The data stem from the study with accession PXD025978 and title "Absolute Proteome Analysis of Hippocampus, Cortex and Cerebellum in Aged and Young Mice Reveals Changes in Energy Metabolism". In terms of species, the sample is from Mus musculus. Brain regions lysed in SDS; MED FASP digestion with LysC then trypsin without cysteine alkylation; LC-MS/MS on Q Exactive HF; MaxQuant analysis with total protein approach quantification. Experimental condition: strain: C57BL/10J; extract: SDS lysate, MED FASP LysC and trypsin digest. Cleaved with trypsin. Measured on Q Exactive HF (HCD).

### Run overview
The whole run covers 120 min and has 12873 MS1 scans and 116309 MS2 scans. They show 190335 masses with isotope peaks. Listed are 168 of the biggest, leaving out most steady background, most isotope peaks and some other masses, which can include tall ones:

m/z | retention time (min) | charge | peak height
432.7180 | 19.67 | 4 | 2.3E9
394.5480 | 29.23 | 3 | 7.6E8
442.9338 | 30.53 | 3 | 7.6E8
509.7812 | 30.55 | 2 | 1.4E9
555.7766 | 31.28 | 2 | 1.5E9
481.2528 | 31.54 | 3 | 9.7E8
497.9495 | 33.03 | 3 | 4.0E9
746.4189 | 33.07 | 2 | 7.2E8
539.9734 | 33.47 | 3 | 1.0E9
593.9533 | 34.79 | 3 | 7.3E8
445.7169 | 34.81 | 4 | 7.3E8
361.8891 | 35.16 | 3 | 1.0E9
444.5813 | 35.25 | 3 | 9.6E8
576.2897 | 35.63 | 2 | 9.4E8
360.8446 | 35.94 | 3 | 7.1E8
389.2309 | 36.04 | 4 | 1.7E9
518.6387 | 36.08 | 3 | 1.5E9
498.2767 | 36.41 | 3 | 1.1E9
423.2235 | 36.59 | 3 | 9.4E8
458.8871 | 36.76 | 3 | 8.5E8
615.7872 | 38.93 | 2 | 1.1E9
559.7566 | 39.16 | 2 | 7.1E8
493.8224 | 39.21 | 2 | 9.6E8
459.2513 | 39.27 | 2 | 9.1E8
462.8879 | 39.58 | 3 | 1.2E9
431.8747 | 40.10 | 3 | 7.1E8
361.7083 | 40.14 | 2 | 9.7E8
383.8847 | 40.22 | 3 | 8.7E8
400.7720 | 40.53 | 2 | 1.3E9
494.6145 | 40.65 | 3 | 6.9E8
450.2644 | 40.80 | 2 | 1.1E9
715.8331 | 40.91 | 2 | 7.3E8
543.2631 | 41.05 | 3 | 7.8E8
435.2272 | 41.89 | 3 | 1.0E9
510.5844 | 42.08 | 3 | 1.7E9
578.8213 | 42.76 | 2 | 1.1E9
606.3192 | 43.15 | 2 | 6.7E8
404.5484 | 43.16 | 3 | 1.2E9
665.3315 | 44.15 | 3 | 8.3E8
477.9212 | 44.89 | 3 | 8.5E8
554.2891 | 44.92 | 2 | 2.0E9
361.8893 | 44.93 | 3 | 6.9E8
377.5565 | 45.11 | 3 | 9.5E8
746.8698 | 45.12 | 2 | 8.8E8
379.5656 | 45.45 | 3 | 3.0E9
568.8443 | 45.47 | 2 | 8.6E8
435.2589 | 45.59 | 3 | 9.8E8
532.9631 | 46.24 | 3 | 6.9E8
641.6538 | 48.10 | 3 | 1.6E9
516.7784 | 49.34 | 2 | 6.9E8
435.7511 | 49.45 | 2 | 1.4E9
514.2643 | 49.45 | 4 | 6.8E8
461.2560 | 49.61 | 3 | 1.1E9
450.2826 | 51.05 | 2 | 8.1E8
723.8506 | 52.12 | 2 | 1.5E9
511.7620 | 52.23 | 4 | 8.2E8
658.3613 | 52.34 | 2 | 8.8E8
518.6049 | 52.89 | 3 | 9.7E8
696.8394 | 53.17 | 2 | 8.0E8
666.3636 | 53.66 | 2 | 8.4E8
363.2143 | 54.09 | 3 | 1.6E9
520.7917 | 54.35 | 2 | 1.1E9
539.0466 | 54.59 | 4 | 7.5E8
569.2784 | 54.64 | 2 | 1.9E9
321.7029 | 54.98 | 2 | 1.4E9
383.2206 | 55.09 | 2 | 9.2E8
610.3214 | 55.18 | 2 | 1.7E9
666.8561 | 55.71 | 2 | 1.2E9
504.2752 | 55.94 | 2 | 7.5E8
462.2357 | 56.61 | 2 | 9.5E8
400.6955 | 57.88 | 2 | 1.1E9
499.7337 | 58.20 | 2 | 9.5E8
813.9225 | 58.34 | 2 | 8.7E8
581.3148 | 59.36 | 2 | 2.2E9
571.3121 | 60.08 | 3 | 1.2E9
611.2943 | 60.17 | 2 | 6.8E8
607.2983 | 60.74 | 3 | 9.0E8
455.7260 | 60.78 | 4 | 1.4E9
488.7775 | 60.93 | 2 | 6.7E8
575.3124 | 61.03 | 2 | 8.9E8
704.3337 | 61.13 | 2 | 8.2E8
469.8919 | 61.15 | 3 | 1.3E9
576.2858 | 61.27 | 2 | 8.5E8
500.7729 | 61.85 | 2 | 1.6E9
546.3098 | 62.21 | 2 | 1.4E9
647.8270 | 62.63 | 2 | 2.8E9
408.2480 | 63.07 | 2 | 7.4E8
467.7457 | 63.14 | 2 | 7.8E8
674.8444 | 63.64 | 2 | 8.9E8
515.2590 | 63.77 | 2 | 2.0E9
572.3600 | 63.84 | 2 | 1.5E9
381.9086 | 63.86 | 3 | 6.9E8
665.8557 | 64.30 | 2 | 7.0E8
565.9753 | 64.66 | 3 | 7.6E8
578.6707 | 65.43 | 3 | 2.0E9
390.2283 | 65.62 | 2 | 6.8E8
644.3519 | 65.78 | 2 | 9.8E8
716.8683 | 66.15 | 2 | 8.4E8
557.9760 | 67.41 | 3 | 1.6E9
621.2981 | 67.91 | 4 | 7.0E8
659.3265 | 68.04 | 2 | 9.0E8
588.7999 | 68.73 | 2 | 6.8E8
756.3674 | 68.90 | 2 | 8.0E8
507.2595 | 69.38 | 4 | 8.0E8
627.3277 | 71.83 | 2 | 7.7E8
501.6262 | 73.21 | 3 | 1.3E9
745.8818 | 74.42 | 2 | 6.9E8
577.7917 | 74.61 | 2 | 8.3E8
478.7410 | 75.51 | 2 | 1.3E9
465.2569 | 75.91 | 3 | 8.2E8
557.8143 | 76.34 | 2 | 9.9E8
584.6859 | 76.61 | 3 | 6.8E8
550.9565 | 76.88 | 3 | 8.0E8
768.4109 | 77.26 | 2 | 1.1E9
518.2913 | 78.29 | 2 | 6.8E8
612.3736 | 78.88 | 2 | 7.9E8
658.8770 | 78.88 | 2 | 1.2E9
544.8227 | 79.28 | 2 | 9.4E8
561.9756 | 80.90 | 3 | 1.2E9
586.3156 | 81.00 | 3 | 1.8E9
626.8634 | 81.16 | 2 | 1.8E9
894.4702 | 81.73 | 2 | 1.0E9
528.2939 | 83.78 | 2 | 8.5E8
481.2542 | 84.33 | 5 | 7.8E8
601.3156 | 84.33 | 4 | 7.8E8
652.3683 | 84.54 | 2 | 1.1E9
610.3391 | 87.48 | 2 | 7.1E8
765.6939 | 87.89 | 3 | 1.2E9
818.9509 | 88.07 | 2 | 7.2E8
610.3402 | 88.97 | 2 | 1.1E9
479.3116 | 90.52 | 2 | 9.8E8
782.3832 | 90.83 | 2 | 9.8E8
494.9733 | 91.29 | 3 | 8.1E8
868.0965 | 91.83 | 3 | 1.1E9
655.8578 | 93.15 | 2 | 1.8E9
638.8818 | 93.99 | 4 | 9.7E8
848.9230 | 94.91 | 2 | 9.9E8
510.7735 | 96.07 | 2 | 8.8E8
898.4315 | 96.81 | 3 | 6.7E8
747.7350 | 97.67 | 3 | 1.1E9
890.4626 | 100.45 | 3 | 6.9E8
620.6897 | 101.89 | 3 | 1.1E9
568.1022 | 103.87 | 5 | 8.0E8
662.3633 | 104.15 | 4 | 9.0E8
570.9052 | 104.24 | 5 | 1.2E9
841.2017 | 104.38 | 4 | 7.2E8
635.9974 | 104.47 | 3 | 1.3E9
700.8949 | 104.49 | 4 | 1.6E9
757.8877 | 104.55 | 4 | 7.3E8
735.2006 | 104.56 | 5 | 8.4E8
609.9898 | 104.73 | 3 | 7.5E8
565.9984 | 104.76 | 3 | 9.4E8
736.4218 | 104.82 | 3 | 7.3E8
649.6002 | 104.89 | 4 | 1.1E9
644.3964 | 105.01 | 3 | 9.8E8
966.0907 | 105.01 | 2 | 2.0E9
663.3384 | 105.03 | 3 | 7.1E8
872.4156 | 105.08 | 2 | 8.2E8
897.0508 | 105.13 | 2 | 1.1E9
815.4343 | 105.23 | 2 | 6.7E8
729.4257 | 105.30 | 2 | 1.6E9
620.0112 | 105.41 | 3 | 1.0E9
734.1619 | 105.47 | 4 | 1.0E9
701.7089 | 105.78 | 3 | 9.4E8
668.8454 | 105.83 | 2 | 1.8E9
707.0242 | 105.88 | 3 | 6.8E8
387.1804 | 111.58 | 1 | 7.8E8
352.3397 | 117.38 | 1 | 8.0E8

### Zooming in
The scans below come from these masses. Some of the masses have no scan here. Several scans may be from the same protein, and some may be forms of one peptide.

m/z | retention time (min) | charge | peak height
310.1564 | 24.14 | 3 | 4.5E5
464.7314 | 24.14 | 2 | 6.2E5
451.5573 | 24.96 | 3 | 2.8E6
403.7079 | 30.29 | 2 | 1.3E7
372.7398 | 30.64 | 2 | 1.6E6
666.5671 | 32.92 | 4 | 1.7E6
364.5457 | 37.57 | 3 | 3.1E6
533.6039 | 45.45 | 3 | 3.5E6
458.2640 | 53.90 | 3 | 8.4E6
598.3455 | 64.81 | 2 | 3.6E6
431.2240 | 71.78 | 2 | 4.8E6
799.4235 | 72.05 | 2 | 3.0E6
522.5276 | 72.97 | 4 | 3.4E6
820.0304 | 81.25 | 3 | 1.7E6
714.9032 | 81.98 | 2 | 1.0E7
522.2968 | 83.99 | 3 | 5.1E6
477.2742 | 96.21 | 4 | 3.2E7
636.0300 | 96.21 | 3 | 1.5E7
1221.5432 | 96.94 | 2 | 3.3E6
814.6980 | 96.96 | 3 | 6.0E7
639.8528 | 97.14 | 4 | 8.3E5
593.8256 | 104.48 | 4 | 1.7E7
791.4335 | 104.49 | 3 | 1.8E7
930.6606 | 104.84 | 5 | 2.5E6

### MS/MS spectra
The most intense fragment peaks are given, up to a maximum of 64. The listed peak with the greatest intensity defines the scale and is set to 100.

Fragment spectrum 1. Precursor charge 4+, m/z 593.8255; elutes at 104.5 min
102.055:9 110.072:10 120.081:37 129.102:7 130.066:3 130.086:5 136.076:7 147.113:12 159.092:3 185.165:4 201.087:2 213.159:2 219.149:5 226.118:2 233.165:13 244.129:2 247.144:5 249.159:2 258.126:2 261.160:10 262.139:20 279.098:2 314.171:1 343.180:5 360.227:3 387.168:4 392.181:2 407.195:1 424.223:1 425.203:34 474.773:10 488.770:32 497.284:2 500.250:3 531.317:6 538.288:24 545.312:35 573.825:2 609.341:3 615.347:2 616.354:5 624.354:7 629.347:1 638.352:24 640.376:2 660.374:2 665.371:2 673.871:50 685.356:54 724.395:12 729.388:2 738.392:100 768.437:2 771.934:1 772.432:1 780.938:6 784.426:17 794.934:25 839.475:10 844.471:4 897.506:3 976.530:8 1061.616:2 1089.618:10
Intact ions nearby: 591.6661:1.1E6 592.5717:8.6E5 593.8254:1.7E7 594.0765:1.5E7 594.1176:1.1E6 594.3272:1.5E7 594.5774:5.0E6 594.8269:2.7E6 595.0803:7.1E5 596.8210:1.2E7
Sequences that fit:
1) VLRAAEQAHLWAELVFLYDK: high
Annotated peaks: 147.113 [y1]; 262.139 [y2]; 425.203 [y3]; 538.288 [y4]; 685.356 [y5]; 343.180 [y5++]; 784.426 [y6]; 897.506 [y7]; 213.159 [b2]; 640.376 [b6]; 768.437 [b7]; 839.475 [b8]; 976.530 [b9]; 488.770 [b9++]; 1089.618 [b10]; 545.312 [b10++]; 638.352 [b11++]; 673.871 [b12++]; 738.392 [b13++]; 794.934 [b14++]; 844.471 [b15++]; 129.102 [y1-H2O]; 130.086 [y1-NH3]; 244.129 [y2-H2O]; 407.195 [y3-H2O]; 629.347 [b11-H2O++]; 729.388 [b13-H2O++]; 185.165 [a2]; 1061.616 [a10]; 201.087 [int AE]; 219.149 [int VF-CO]; 233.165 [int FL-CO]; 247.144 [int VF]; 258.126 [int WA]; 261.160 [int FL]; 279.098 [int YD]; 314.171 [int AEL]; 360.227 [int LVF]; 387.168 [int WAE]; 392.181 [int LYD]; 424.223 [int FLY]; 500.250 [int LWAE]; 102.055 [imm(E)]; 110.072 [imm(H)]; 120.081 [imm(F)]; 136.076 [imm(Y)]; 159.092 [imm(W)]

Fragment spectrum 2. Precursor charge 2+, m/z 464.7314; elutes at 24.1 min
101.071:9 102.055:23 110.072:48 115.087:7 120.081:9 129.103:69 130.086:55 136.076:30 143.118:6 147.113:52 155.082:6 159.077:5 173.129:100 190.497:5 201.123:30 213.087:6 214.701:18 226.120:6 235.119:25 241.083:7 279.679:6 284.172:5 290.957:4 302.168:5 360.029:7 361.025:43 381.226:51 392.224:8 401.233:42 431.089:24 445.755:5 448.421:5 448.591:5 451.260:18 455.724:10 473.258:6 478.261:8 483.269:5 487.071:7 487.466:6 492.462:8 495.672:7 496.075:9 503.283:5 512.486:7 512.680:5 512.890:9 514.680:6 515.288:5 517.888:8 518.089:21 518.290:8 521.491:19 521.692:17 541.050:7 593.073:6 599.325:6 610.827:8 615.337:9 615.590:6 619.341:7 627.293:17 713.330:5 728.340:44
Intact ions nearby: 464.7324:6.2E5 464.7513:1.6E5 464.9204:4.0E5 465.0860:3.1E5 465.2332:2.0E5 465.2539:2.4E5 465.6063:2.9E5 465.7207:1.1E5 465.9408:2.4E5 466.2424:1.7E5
Sequences that fit:
1) SLTMDPHK: fairly high
Annotated peaks: 147.113 [y1]; 284.172 [y2]; 381.226 [y3]; 627.293 [y5]; 728.340 [y6]; 201.123 [b2]; 302.168 [b3]; 129.103 [y1-H2O]; 130.086 [y1-NH3]; 173.129 [a2]; 455.724 [parent-H2O++]; 213.087 [int DP]; 235.119 [int PH]; 110.072 [imm(H)]

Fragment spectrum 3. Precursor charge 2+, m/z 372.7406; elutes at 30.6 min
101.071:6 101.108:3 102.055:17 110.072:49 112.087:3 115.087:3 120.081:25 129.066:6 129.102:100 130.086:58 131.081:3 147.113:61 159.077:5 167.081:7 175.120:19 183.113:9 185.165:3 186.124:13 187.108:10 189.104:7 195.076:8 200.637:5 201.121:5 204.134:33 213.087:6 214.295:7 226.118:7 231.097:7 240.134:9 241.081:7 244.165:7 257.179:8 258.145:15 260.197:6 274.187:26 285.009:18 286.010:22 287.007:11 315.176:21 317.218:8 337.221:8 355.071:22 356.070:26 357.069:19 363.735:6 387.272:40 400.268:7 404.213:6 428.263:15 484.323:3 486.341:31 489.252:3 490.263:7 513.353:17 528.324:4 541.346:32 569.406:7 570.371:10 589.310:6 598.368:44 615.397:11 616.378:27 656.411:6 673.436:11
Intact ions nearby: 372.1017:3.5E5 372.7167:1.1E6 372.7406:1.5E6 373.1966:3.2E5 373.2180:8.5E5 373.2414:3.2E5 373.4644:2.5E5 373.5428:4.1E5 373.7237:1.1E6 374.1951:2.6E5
Sequences that fit:
1) ARSLLGK: medium
Annotated peaks: 147.113 [y1]; 204.134 [y2]; 317.218 [y3]; 673.436 [y6]; 337.221 [y6++]; 315.176 [b3]; 428.263 [b4]; 541.346 [b5]; 598.368 [b6]; 129.102 [y1-H2O]; 130.086 [y1-NH3]; 186.124 [y2-H2O]; 187.108 [y2-NH3]; 656.411 [y6-NH3]; 400.268 [a4]; 513.353 [a5]; 570.371 [a6]; 363.735 [parent-H2O++]; 101.108 [imm(K)]; 112.087 [imm(R-NH3)]

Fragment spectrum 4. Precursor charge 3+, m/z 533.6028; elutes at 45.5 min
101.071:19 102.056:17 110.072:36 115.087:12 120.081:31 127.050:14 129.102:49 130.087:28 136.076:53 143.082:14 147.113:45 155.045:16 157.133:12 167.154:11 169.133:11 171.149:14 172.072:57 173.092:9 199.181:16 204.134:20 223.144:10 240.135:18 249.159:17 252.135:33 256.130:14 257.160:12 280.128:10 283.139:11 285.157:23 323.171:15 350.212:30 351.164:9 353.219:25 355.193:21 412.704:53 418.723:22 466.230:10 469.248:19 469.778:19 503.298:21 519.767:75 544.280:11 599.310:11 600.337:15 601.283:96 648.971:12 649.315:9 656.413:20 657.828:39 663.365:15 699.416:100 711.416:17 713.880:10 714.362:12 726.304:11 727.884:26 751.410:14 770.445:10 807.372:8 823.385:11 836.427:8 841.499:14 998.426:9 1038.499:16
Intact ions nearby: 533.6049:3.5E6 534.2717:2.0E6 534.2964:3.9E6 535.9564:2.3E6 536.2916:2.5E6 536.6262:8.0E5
Sequences that fit:
1) GNLIYSDNRSFQGK: high
Annotated peaks: 147.113 [y1]; 204.134 [y2]; 240.135 [y4++]; 418.723 [y7++]; 1038.499 [y9]; 601.283 [y10++]; 657.828 [y11++]; 714.362 [y12++]; 172.072 [b2]; 285.157 [b3]; 129.102 [y1-H2O]; 130.087 [y1-NH3]; 649.315 [y11-NH3++]; 155.045 [b2-NH3]; 544.280 [b5-NH3]; 257.160 [a3]; 101.071 [imm(Q)]; 120.081 [imm(F)]; 136.076 [imm(Y)]

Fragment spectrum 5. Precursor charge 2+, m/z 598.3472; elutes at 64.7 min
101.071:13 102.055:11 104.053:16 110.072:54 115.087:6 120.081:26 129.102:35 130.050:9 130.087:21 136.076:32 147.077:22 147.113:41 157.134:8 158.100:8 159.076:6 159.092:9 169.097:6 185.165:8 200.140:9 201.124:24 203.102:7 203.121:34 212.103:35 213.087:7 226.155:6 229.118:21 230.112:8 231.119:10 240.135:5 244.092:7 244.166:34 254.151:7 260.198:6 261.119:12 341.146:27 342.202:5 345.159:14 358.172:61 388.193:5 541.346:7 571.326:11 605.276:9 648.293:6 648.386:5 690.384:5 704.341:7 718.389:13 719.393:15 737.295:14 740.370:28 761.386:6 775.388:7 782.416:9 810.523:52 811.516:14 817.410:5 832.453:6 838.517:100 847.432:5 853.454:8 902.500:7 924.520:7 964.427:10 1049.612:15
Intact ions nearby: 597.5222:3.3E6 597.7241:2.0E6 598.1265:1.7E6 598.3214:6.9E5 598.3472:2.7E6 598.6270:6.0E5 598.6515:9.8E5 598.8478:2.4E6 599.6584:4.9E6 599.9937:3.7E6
Sequences that fit:
1) GTLLRSPLPNQ: high
Annotated peaks: 147.077 [y1]; 261.119 [y2]; 358.172 [y3]; 924.520 [y8]; 159.076 [b2]; 541.346 [b5]; 838.517 [b8]; 1049.612 [b10]; 130.050 [y1-NH3]; 244.092 [y2-NH3]; 341.146 [y3-NH3]; 254.151 [b3-H2O]; 244.166 [a3]; 810.523 [a8]; 101.071 [imm(Q)]

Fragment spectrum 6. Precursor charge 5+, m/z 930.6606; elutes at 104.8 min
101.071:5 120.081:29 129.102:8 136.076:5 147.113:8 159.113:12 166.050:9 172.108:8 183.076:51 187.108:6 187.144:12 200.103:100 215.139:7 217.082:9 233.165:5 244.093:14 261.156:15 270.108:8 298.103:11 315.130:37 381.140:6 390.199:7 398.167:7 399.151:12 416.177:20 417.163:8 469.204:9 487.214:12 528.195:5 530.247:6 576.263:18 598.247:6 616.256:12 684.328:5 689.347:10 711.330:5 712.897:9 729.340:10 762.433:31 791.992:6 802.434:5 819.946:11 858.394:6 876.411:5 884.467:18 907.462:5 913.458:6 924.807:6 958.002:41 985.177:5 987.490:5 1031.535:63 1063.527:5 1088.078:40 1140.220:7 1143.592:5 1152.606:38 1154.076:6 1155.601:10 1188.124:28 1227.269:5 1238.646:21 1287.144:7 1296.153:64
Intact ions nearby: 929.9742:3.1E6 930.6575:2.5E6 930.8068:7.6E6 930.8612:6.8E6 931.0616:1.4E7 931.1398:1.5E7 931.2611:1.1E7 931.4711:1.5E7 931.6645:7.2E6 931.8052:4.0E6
Sequences that fit:
1) SVNESLNNLFITEEDYQALRTSIDAYDNFDNISLAQRLEK: low
Annotated peaks: 147.113 [y1]; 913.458 [y15++]; 1063.527 [y27+++]; 1140.220 [y29+++]; 187.108 [b2]; 858.394 [b8]; 129.102 [y1-H2O]; 159.113 [a2]; 101.071 [imm(Q)]; 120.081 [imm(F)]; 136.076 [imm(Y)]

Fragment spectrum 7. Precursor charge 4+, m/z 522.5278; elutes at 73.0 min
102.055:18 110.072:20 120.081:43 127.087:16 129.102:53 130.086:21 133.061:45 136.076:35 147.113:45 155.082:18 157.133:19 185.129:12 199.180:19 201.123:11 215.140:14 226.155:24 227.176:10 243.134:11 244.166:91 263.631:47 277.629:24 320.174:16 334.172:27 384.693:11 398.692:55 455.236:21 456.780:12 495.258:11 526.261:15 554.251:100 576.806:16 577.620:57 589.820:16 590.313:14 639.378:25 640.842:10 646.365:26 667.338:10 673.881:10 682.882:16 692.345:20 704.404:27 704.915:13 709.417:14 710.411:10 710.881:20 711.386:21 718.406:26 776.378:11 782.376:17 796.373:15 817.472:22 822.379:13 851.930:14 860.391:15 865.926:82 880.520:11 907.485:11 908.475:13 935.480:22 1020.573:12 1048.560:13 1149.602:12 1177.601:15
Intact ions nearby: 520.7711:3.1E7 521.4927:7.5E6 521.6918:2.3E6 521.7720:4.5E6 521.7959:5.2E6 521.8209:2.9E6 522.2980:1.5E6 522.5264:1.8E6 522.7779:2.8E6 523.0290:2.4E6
Sequences that fit:
1) MREHLELFW(+31.99)SRVNIPK: very low
Annotated peaks: 147.113 [y1]; 244.166 [y2]; 589.820 [y9++]; 646.365 [y10++]; 710.881 [y11++]; 554.251 [b4]; 277.629 [b4++]; 667.338 [b5]; 334.172 [b5++]; 796.373 [b6]; 398.692 [b6++]; 455.236 [b7++]; 865.926 [b13++]; 577.620 [b13+++]; 129.102 [y1-H2O]; 130.086 [y1-NH3]; 226.155 [y2-H2O]; 215.140 [int LE-CO]; 243.134 [int LE]; 102.055 [imm(E)]; 110.072 [imm(H)]; 120.081 [imm(F)]; 711.386 [y11++ 13C]

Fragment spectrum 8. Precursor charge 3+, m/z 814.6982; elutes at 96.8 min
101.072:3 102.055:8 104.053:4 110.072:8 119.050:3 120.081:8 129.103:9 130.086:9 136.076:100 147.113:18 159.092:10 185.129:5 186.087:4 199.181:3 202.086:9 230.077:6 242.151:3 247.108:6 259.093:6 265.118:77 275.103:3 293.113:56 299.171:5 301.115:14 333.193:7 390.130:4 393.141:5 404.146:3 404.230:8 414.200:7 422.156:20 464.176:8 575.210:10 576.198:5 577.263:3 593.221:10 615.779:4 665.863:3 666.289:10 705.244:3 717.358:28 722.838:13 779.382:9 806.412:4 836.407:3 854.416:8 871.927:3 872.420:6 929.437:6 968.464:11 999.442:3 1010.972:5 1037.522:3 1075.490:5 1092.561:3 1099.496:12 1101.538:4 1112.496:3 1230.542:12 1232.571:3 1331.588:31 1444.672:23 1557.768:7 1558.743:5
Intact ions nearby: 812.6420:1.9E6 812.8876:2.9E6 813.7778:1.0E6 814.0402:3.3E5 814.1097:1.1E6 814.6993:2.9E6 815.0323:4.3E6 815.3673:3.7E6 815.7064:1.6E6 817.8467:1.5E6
Sequences that fit:
1) YEEYDNAIITMMNHPTDAWK: high
Annotated peaks: 147.113 [y1]; 333.193 [y2]; 404.230 [y3]; 717.358 [y6]; 854.416 [y7]; 968.464 [y8]; 1099.496 [y9]; 1230.542 [y10]; 615.779 [y10++]; 1331.588 [y11]; 1444.672 [y12]; 722.838 [y12++]; 1557.768 [y13]; 779.382 [y13++]; 871.927 [y15++]; 929.437 [y16++]; 1010.972 [y17++]; 1075.490 [y18++]; 293.113 [b2]; 422.156 [b3]; 129.103 [y1-H2O]; 130.086 [y1-NH3]; 836.407 [y7-H2O]; 275.103 [b2-H2O]; 404.146 [b3-H2O]; 265.118 [a2]; 185.129 [int AI]; 186.087 [int NA]; 230.077 [int DN]; 259.093 [int EE]; 299.171 [int NAI]; 301.115 [int DNA]; 393.141 [int YDN]; 414.200 [int DNAI]; 464.176 [int YDNA]; 102.055 [imm(E)]; 104.053 [imm(M)]; 110.072 [imm(H)]; 136.076 [imm(Y)]; 159.092 [imm(W)]

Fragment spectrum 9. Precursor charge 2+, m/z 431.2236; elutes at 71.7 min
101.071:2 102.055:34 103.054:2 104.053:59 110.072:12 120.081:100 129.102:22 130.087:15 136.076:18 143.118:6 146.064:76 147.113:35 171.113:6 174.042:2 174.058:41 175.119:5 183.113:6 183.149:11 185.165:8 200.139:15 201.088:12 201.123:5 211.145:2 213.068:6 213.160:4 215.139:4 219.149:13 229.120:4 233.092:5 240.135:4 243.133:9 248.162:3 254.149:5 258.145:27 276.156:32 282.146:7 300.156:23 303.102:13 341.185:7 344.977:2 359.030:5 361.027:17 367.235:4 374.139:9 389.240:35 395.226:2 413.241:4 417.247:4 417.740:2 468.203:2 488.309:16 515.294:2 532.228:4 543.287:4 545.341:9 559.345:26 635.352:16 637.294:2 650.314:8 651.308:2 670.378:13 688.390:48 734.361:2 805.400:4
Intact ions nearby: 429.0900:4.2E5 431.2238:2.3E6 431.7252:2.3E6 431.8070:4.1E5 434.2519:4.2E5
Sequences that fit:
1) (+42.01)-MEAVIEK: fairly high
Annotated peaks: 147.113 [y1]; 276.156 [y2]; 389.240 [y3]; 488.309 [y4]; 559.345 [y5]; 688.390 [y6]; 174.058 [b1]; 303.102 [b2]; 374.139 [b3]; 129.102 [y1-H2O]; 130.087 [y1-NH3]; 258.145 [y2-H2O]; 670.378 [y6-H2O]; 146.064 [a1]; 143.118 [int AV-CO]; 171.113 [int AV]; 185.165 [int VI-CO]; 201.088 [int EA]; 213.160 [int VI]; 215.139 [int IE-CO]; 243.133 [int IE]; 282.146 [int EAV-H2O]; 300.156 [int EAV]; 413.241 [int EAVI]; 102.055 [imm(E)]; 104.053 [imm(M)]

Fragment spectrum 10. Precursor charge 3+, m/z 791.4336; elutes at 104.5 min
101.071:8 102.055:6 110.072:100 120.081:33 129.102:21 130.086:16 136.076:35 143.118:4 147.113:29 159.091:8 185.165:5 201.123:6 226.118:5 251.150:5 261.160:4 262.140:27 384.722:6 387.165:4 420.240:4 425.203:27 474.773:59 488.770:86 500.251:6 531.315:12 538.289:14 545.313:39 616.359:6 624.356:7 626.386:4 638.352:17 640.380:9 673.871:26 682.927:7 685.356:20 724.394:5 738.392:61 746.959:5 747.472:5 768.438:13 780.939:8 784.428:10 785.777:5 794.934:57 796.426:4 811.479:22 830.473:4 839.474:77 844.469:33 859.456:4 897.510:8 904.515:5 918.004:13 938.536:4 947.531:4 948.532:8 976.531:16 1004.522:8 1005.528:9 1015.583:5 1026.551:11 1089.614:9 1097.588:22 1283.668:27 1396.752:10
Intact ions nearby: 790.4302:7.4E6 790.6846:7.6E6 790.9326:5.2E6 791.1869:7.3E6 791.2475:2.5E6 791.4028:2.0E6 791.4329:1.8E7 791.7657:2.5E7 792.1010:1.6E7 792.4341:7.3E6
The same neutral mass as scan 1, at another charge and at about the same time. Shared peaks include scan 1's b15++, y1, y2, y3, y4, y5, y6 and y7.
Sequences that fit:
1) VLRAAEQAHLWAELVFLYDK: high
Annotated peaks: 147.113 [y1]; 262.140 [y2]; 425.203 [y3]; 538.289 [y4]; 685.356 [y5]; 784.428 [y6]; 897.510 [y7]; 1026.551 [y8]; 1097.588 [y9]; 1283.668 [y10]; 1396.752 [y11]; 640.380 [b6]; 768.438 [b7]; 384.722 [b7++]; 839.474 [b8]; 420.240 [b8++]; 976.531 [b9]; 488.770 [b9++]; 1089.614 [b10]; 545.313 [b10++]; 638.352 [b11++]; 673.871 [b12++]; 738.392 [b13++]; 794.934 [b14++]; 844.469 [b15++]; 918.004 [b16++]; 129.102 [y1-H2O]; 130.086 [y1-NH3]; 185.165 [a2]; 811.479 [a8]; 948.532 [a9]; 251.150 [int HL]; 261.160 [int FL]; 387.165 [int WAE]; 500.251 [int LWAE]; 101.071 [imm(Q)]; 102.055 [imm(E)]; 110.072 [imm(H)]; 120.081 [imm(F)]; 136.076 [imm(Y)]; 159.091 [imm(W)]

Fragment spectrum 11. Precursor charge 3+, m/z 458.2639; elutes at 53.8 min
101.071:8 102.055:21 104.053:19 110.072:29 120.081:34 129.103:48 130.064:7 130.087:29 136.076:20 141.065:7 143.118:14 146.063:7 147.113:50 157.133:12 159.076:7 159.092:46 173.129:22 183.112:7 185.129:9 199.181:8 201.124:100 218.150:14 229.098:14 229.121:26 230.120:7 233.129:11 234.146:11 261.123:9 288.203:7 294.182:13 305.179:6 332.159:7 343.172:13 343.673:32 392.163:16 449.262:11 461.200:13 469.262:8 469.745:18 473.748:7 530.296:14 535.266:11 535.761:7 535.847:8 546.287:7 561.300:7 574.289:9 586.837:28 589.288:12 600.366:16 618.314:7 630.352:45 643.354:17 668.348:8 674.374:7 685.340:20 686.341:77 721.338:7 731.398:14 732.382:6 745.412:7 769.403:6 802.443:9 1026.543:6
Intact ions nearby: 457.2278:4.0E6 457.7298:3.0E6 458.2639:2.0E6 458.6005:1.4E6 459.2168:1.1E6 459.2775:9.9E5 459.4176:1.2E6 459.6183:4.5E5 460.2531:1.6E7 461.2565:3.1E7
Sequences that fit:
1) LSLILRNEEASK: high
Annotated peaks: 147.113 [y1]; 234.146 [y2]; 305.179 [y3]; 473.748 [y8++]; 530.296 [y9++]; 586.837 [y10++]; 630.352 [y11++]; 201.124 [b2]; 129.103 [y1-H2O]; 130.087 [y1-NH3]; 183.112 [b2-H2O]; 173.129 [a2]; 102.055 [imm(E)]

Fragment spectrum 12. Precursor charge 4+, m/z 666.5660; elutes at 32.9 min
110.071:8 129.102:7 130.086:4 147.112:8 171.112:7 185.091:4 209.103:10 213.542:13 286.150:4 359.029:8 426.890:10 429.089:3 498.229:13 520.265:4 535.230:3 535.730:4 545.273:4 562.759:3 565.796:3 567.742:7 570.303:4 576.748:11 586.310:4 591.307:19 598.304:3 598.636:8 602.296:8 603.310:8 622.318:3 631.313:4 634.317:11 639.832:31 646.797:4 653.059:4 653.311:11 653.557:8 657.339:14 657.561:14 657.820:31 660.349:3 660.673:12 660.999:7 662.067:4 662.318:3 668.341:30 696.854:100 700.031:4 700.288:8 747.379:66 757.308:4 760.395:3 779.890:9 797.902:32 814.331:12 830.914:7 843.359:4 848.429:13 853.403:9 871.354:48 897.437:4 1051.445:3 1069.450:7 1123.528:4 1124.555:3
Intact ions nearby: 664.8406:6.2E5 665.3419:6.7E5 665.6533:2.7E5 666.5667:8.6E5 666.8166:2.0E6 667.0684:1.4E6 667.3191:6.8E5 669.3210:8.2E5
Sequences that fit:
1) REPDSN(+0.98)GGGPTTTGGPPAGAEEAQRPR: high
Annotated peaks: 591.307 [y11++]; 639.832 [y12++]; 426.890 [y12+++]; 668.341 [y13++]; 696.854 [y14++]; 747.379 [y15++]; 797.902 [y16++]; 848.429 [y17++]; 598.304 [y18+++]; 286.150 [b2]; 498.229 [b4]; 700.288 [b6]; 757.308 [b7]; 814.331 [b8]; 871.354 [b9]; 1069.450 [b11]; 535.230 [b11++]; 631.313 [y12-NH3++]; 1051.445 [b11-H2O]; 576.748 [b12-H2O++]; 843.359 [a9]; 662.067 [parent-H2O++++]; 662.318 [parent-H2O++++ 13C]

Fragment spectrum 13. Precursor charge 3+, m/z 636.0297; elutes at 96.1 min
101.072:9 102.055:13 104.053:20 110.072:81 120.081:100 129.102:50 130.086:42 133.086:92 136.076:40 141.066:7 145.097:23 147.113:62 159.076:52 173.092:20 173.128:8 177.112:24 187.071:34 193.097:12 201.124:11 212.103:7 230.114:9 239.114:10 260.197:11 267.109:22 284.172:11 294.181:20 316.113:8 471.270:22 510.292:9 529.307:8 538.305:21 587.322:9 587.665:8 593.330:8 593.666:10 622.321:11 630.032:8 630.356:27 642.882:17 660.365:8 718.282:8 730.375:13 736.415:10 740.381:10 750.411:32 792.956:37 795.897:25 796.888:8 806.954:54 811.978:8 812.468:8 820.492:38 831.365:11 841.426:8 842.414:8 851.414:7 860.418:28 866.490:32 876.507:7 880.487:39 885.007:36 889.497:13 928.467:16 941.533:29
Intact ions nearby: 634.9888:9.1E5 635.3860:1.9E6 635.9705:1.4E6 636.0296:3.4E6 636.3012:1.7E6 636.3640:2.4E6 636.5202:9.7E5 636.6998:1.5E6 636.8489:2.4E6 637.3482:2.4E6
Sequences that fit:
1) HELIEFRRIAAYLFK: fairly high
Annotated peaks: 147.113 [y1]; 294.181 [y2]; 642.882 [y10++]; 820.492 [y13++]; 885.007 [y14++]; 267.109 [b2]; 622.321 [b5]; 750.411 [b12++]; 806.954 [b13++]; 880.487 [b14++]; 129.102 [y1-H2O]; 130.086 [y1-NH3]; 811.978 [y13-NH3++]; 660.365 [b11-NH3++]; 239.114 [a2]; 630.032 [parent-H2O+++]; 630.356 [parent-NH3+++]; 102.055 [imm(E)]; 110.072 [imm(H)]; 120.081 [imm(F)]; 136.076 [imm(Y)]
Probably co-isolated: DAEMDRIFSTTESYLK [z=3] - 187.071 [b2]; 260.197 [y2]; 316.113 [b3]; 510.292 [y4]; 718.282 [b6]; 740.381 [y6]; 831.365 [b7]; 841.426 [y7]; 928.467 [y8]

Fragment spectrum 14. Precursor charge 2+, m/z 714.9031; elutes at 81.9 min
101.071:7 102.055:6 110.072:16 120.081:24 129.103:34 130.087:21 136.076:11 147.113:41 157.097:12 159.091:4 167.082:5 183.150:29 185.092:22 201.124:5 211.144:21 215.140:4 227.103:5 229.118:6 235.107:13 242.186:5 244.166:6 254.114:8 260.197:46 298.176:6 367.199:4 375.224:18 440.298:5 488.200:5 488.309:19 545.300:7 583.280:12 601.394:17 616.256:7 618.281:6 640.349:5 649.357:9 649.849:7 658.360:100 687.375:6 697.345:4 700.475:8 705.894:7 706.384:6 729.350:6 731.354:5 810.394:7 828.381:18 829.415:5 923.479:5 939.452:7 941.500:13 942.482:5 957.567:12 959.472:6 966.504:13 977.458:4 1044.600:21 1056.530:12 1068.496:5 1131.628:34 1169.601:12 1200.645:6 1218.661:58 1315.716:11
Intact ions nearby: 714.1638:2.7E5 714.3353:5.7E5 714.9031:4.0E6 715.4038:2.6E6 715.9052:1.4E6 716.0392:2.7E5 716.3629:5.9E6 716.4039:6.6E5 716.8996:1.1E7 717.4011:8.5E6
Sequences that fit:
1) LPSSSEQVILDLK: high
Annotated peaks: 147.113 [y1]; 260.197 [y2]; 375.224 [y3]; 488.309 [y4]; 601.394 [y5]; 957.567 [y8]; 1044.600 [y9]; 1131.628 [y10]; 1218.661 [y11]; 1315.716 [y12]; 658.360 [y12++]; 211.144 [b2]; 298.176 [b3]; 729.350 [b7]; 941.500 [b9]; 1169.601 [b11]; 129.103 [y1-H2O]; 130.087 [y1-NH3]; 242.186 [y2-H2O]; 1200.645 [y11-H2O]; 649.357 [y12-H2O++]; 649.849 [y12-NH3++]; 367.199 [b4-H2O]; 810.394 [b8-H2O]; 923.479 [b9-H2O]; 183.150 [a2]; 705.894 [parent-H2O++]; 706.384 [parent-NH3++]; 157.097 [int PS-CO]; 167.082 [int PS-H2O]; 185.092 [int PS]; 201.124 [int LD-CO]; 229.118 [int LD]; 488.200 [int PSSSE]; 616.256 [int PSSSEQ]; 101.071 [imm(Q)]; 102.055 [imm(E)]

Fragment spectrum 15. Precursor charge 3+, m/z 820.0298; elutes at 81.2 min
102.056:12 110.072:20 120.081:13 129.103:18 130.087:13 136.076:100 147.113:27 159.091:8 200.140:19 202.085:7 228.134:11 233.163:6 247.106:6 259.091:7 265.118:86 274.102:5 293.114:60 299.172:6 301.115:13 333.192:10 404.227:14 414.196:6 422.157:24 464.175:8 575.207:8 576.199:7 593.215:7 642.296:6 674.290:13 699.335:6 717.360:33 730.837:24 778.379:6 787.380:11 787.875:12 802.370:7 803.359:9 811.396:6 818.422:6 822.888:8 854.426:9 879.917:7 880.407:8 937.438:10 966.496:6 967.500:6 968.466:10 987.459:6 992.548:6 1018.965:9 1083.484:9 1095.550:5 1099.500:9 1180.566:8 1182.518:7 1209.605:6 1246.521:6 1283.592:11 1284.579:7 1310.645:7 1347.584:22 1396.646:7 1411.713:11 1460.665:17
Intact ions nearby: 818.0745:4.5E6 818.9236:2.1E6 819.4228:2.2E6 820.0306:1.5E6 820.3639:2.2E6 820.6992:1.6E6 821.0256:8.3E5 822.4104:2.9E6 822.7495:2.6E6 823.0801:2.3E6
Against scan 8, the neutral mass is about 15.99 Da heavier. Shared peaks include scan 8's b3, y1, y2, y3, y6, y7, y8 and y9. Shifted by that mass, divided by the ion's charge: scan 8's y10 to 1246.521, y11 to 1347.584, y12 to 1460.665, y12++ to 730.837, y13++ to 787.380.
Sequences that fit:
1) YEEYDNAIITM(+15.99)MNHPTDAWK: fairly high
2) YEEYDNAIITMM(+15.99)NHPTDAWK: very low
Same sequence; the site is what is uncertain.
Annotated peaks under the best match: 147.113 [y1]; 333.192 [y2]; 404.227 [y3]; 717.360 [y6]; 854.426 [y7]; 968.466 [y8]; 1099.500 [y9]; 1246.521 [y10]; 1347.584 [y11]; 674.290 [y11++]; 1460.665 [y12]; 730.837 [y12++]; 787.380 [y13++]; 879.917 [y15++]; 937.438 [y16++]; 1018.965 [y17++]; 1083.484 [y18++]; 293.114 [b2]; 422.157 [b3]; 129.103 [y1-H2O]; 130.087 [y1-NH3]; 1283.592 [y11-CH4SO]; 642.296 [y11-CH4SO++]; 778.379 [y13-H2O++]; 265.118 [a2]; 259.091 [int EE]; 299.172 [int NAI]; 301.115 [int DNA]; 414.196 [int DNAI]; 464.175 [int YDNA]; 102.056 [imm(E)]; 110.072 [imm(H)]; 136.076 [imm(Y)]; 159.091 [imm(W)]; 787.875 [y13++ 13C]

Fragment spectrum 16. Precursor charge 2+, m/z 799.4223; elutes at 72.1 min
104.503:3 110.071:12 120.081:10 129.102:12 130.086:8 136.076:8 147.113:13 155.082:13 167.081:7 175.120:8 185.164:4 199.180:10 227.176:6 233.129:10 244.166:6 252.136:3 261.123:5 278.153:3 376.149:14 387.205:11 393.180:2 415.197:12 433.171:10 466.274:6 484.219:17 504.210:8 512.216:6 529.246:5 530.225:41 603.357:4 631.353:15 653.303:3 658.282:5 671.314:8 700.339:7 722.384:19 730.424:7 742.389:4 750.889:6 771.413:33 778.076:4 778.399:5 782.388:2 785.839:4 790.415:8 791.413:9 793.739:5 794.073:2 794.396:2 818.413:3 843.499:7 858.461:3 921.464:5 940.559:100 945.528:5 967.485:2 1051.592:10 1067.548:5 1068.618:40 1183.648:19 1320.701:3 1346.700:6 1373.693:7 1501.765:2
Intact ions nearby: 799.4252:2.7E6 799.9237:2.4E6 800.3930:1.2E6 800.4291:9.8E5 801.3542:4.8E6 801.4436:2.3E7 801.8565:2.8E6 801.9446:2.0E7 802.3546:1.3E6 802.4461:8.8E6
Sequences that fit:
1) PGPYDQPLVNTLQR: high
Annotated peaks: 175.120 [y1]; 631.353 [y5]; 730.424 [y6]; 843.499 [y7]; 940.559 [y8]; 1068.618 [y9]; 1183.648 [y10]; 1346.700 [y11]; 722.384 [y12++]; 750.889 [y13++]; 155.082 [b2]; 252.136 [b3]; 415.197 [b4]; 530.225 [b5]; 658.282 [b6]; 967.485 [b9]; 1051.592 [y9-NH3]; 742.389 [y13-NH3++]; 512.216 [b5-H2O]; 387.205 [a4]; 790.415 [parent-H2O++]; 233.129 [int PY-CO]; 261.123 [int PY]; 376.149 [int PYD]; 433.171 [int GPYD]; 504.210 [int PYDQ]; 136.076 [imm(Y)]

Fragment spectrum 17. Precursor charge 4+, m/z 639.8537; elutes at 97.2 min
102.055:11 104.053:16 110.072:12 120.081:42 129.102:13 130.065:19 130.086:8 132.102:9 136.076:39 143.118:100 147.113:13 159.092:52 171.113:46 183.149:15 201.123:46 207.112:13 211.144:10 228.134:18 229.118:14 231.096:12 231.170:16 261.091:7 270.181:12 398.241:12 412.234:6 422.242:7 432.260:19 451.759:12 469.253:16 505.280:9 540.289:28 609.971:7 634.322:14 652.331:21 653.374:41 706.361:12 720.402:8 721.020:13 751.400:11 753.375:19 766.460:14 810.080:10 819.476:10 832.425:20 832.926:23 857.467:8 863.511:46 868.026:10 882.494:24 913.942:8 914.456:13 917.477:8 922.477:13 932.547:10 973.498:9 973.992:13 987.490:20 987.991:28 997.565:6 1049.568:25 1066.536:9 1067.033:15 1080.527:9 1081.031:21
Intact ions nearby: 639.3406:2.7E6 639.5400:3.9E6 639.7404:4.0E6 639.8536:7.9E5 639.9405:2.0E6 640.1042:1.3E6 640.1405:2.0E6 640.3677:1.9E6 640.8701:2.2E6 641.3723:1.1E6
Sequences that fit:
1) DLSFTEEGYQVHPRLVVIVLNK: low
Annotated peaks: 147.113 [y1]; 868.026 [y15++]; 932.547 [y16++]; 229.118 [b2]; 129.102 [y1-H2O]; 130.086 [y1-NH3]; 201.123 [a2]; 102.055 [imm(E)]; 110.072 [imm(H)]; 120.081 [imm(F)]; 136.076 [imm(Y)]
Probably co-isolated: AVVQPPQVTEVL [z=2] - 132.102 [y1]; 171.113 [b2]; 231.170 [y2]; 270.181 [b3]; 398.241 [b4]; 720.402 [b7]; 819.476 [b8]; 882.494 [y8]; 1049.568 [b10]

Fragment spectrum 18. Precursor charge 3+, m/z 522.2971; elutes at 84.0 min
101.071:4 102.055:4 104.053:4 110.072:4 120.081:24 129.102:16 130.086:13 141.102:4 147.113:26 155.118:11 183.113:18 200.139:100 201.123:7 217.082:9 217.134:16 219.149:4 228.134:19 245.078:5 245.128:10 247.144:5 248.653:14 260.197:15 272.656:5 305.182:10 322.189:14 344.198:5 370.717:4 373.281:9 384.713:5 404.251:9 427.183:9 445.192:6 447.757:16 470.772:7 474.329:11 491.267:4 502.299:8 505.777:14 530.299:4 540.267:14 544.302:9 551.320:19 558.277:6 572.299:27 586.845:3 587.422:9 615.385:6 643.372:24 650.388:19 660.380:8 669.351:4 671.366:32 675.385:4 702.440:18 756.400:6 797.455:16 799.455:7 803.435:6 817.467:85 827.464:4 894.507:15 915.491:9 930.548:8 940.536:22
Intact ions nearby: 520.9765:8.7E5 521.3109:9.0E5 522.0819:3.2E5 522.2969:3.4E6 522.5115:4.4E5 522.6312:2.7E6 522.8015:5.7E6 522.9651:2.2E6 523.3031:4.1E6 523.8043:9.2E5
Sequences that fit:
1) VQRGMVPFVFVGTK: high
Annotated peaks: 147.113 [y1]; 305.182 [y3]; 404.251 [y4]; 551.320 [y5]; 650.388 [y6]; 797.455 [y7]; 894.507 [y8]; 447.757 [y8++]; 228.134 [b2]; 572.299 [b5]; 671.366 [b6]; 384.713 [b7++]; 915.491 [b8]; 129.102 [y1-H2O]; 130.086 [y1-NH3]; 200.139 [a2]; 544.302 [a5]; 643.372 [a6]; 217.134 [int PF-CO]; 219.149 [int FV-CO]; 245.128 [int PF]; 247.144 [int FV]; 344.198 [int VPF]; 491.267 [int PFVF]; 101.071 [imm(Q)]; 104.053 [imm(M)]; 120.081 [imm(F)]

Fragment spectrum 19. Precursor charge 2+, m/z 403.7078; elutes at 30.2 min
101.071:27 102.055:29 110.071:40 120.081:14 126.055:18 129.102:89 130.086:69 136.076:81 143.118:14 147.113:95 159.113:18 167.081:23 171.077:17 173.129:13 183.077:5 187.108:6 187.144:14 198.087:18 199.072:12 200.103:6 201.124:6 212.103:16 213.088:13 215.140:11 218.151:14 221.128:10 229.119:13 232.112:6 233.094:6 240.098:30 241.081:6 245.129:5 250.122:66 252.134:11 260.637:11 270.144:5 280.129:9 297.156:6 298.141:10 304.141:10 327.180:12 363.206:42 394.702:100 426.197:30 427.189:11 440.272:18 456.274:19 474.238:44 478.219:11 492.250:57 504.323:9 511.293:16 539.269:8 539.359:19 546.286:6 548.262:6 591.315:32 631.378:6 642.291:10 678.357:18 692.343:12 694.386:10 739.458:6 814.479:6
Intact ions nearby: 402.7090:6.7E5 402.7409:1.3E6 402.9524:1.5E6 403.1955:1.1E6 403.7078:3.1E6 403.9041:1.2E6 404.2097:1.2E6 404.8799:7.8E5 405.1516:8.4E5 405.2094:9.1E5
Sequences that fit:
1) QSVELCK: high
Annotated peaks: 147.113 [y1]; 250.122 [y2]; 363.206 [y3]; 492.250 [y4]; 591.315 [y5]; 678.357 [y6]; 129.102 [y1-H2O]; 130.086 [y1-NH3]; 232.112 [y2-H2O]; 233.094 [y2-NH3]; 474.238 [y4-H2O]; 198.087 [b2-H2O]; 199.072 [b2-NH3]; 297.156 [b3-H2O]; 298.141 [b3-NH3]; 426.197 [b4-H2O]; 642.291 [b6-H2O]; 101.071 [a1]; 394.702 [parent-H2O++]; 159.113 [int SV-CO]; 187.108 [int SV]; 201.124 [int VE-CO]; 229.119 [int VE]; 102.055 [imm(E)]

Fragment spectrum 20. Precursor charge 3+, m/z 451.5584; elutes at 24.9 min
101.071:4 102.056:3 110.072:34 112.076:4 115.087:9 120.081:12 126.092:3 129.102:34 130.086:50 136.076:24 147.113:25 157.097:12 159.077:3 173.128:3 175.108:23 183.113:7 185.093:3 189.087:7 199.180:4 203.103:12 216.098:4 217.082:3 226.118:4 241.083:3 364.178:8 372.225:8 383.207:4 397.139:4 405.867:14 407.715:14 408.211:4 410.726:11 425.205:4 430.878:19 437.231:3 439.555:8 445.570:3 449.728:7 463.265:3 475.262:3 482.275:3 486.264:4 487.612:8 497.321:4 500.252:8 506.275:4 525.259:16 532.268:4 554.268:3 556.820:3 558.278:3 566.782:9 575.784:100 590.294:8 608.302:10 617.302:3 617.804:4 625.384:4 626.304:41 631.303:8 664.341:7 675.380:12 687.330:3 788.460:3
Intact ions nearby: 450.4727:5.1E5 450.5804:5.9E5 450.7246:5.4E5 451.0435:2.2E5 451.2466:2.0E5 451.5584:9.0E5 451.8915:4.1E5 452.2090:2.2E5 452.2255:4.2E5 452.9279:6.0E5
Sequences that fit:
1) TTTNDRSAPRFS: fairly high
Annotated peaks: 506.275 [y4]; 664.341 [y6]; 410.726 [y7++]; 525.259 [y9++]; 575.784 [y10++]; 626.304 [y11++]; 203.103 [b2]; 566.782 [y10-H2O++]; 617.302 [y11-H2O++]; 185.093 [b2-H2O]; 175.108 [a2]; 120.081 [imm(F)]; 617.804 [y11-H2O++ 13C]

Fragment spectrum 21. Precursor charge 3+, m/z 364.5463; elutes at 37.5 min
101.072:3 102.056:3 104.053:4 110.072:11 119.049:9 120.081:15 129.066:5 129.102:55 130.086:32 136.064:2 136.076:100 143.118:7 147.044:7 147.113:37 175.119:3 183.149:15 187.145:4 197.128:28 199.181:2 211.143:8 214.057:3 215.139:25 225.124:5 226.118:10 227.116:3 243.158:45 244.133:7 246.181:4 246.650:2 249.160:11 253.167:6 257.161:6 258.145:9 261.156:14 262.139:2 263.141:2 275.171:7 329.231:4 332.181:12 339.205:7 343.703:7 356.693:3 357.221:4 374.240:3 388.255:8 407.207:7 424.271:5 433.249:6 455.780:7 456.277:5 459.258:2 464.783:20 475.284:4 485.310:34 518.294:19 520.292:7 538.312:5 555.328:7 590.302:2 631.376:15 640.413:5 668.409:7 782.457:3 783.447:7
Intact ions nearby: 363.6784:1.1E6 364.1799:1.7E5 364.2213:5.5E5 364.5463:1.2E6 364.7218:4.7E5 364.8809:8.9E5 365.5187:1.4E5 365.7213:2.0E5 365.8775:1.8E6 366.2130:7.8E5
Sequences that fit:
1) YSRLPTINK: high
Annotated peaks: 147.113 [y1]; 261.156 [y2]; 374.240 [y3]; 475.284 [y4]; 464.783 [y8++]; 407.207 [b3]; 520.292 [b4]; 129.102 [y1-H2O]; 130.086 [y1-NH3]; 244.133 [y2-NH3]; 455.780 [y8-H2O++]; 136.076 [imm(Y)]

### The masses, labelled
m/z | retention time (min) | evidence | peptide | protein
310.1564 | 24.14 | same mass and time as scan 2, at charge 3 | SLTMDPHK | Mtss1
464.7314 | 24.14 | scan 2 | SLTMDPHK | Mtss1
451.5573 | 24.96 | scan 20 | TTTNDRSAPRFS | Mtss1
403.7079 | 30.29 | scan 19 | QSVELCK | Cltc
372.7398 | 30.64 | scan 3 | ARSLLGK (uncertain) | Slit2, if the peptide is right
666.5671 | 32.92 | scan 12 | REPDSN(+0.98)GGGPTTTGGPPAGAEEAQRPR | Mtss1
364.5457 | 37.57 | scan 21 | YSRLPTINK | Ralgapb
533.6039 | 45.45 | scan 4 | GNLIYSDNRSFQGK | Grin2a
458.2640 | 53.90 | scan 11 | LSLILRNEEASK | Fmr1 (or a close relative)
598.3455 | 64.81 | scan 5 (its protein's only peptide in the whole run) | GTLLRSPLPNQ | Mrpl52 (rests on one peptide)
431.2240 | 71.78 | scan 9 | (+42.01)-MEAVIEK | Mtss1 (or a close relative)
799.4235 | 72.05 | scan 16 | PGPYDQPLVNTLQR | Mtss1
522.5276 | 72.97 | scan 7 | MREHLELFW(+31.99)SRVNIPK (only a guess) | Cltc, if the peptide is right
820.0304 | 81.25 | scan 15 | YEEYDNAIITM(+15.99)MNHPTDAWK (site uncertain) | Cltc
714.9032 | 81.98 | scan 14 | LPSSSEQVILDLK | Mtss1
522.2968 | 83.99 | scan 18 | VQRGMVPFVFVGTK | Fmr1 (or a close relative)
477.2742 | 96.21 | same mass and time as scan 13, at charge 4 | HELIEFRRIAAYLFK | Cltc
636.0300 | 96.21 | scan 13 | HELIEFRRIAAYLFK | Cltc
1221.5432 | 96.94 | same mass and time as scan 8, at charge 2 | YEEYDNAIITMMNHPTDAWK | Cltc
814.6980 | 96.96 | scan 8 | YEEYDNAIITMMNHPTDAWK | Cltc
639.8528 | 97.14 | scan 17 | DLSFTEEGYQVHPRLVVIVLNK (uncertain) | Grin2a, if the peptide is right
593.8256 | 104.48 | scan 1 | VLRAAEQAHLWAELVFLYDK | Cltc
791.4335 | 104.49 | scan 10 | VLRAAEQAHLWAELVFLYDK | Cltc
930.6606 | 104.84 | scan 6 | SVNESLNNLFITEEDYQALRTSIDAYDNFDNISLAQRLEK (uncertain) | Cltc, if the peptide is right

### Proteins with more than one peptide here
- Scans 1, 8, 10, 13, 15 and 19: 4 peptides of Clathrin heavy chain 1 (Cltc, Q68FD5). These scans cover residues 1348-1387, 1502-1516 and 1523-1529 of its 1675 residues. Scans 6 and 7 may belong here too.
- Scans 2, 9, 12, 14, 16 and 20: 6 peptides of Protein MTSS 1 (Mtss1, Q8R1S4). These scans cover residues 1-7, 232-252, 419-432, 437-463 and 748-759 of its 759 residues. 1 of the peptides could also come from a close relative.
- Scans 11 and 18: 2 peptides of Isoform 7 of Fragile X messenger ribonucleoprotein 1 (Fmr1, P35922-7). These scans cover residues 196-207 and 372-385 of its 593 residues. Each could also come from a close relative.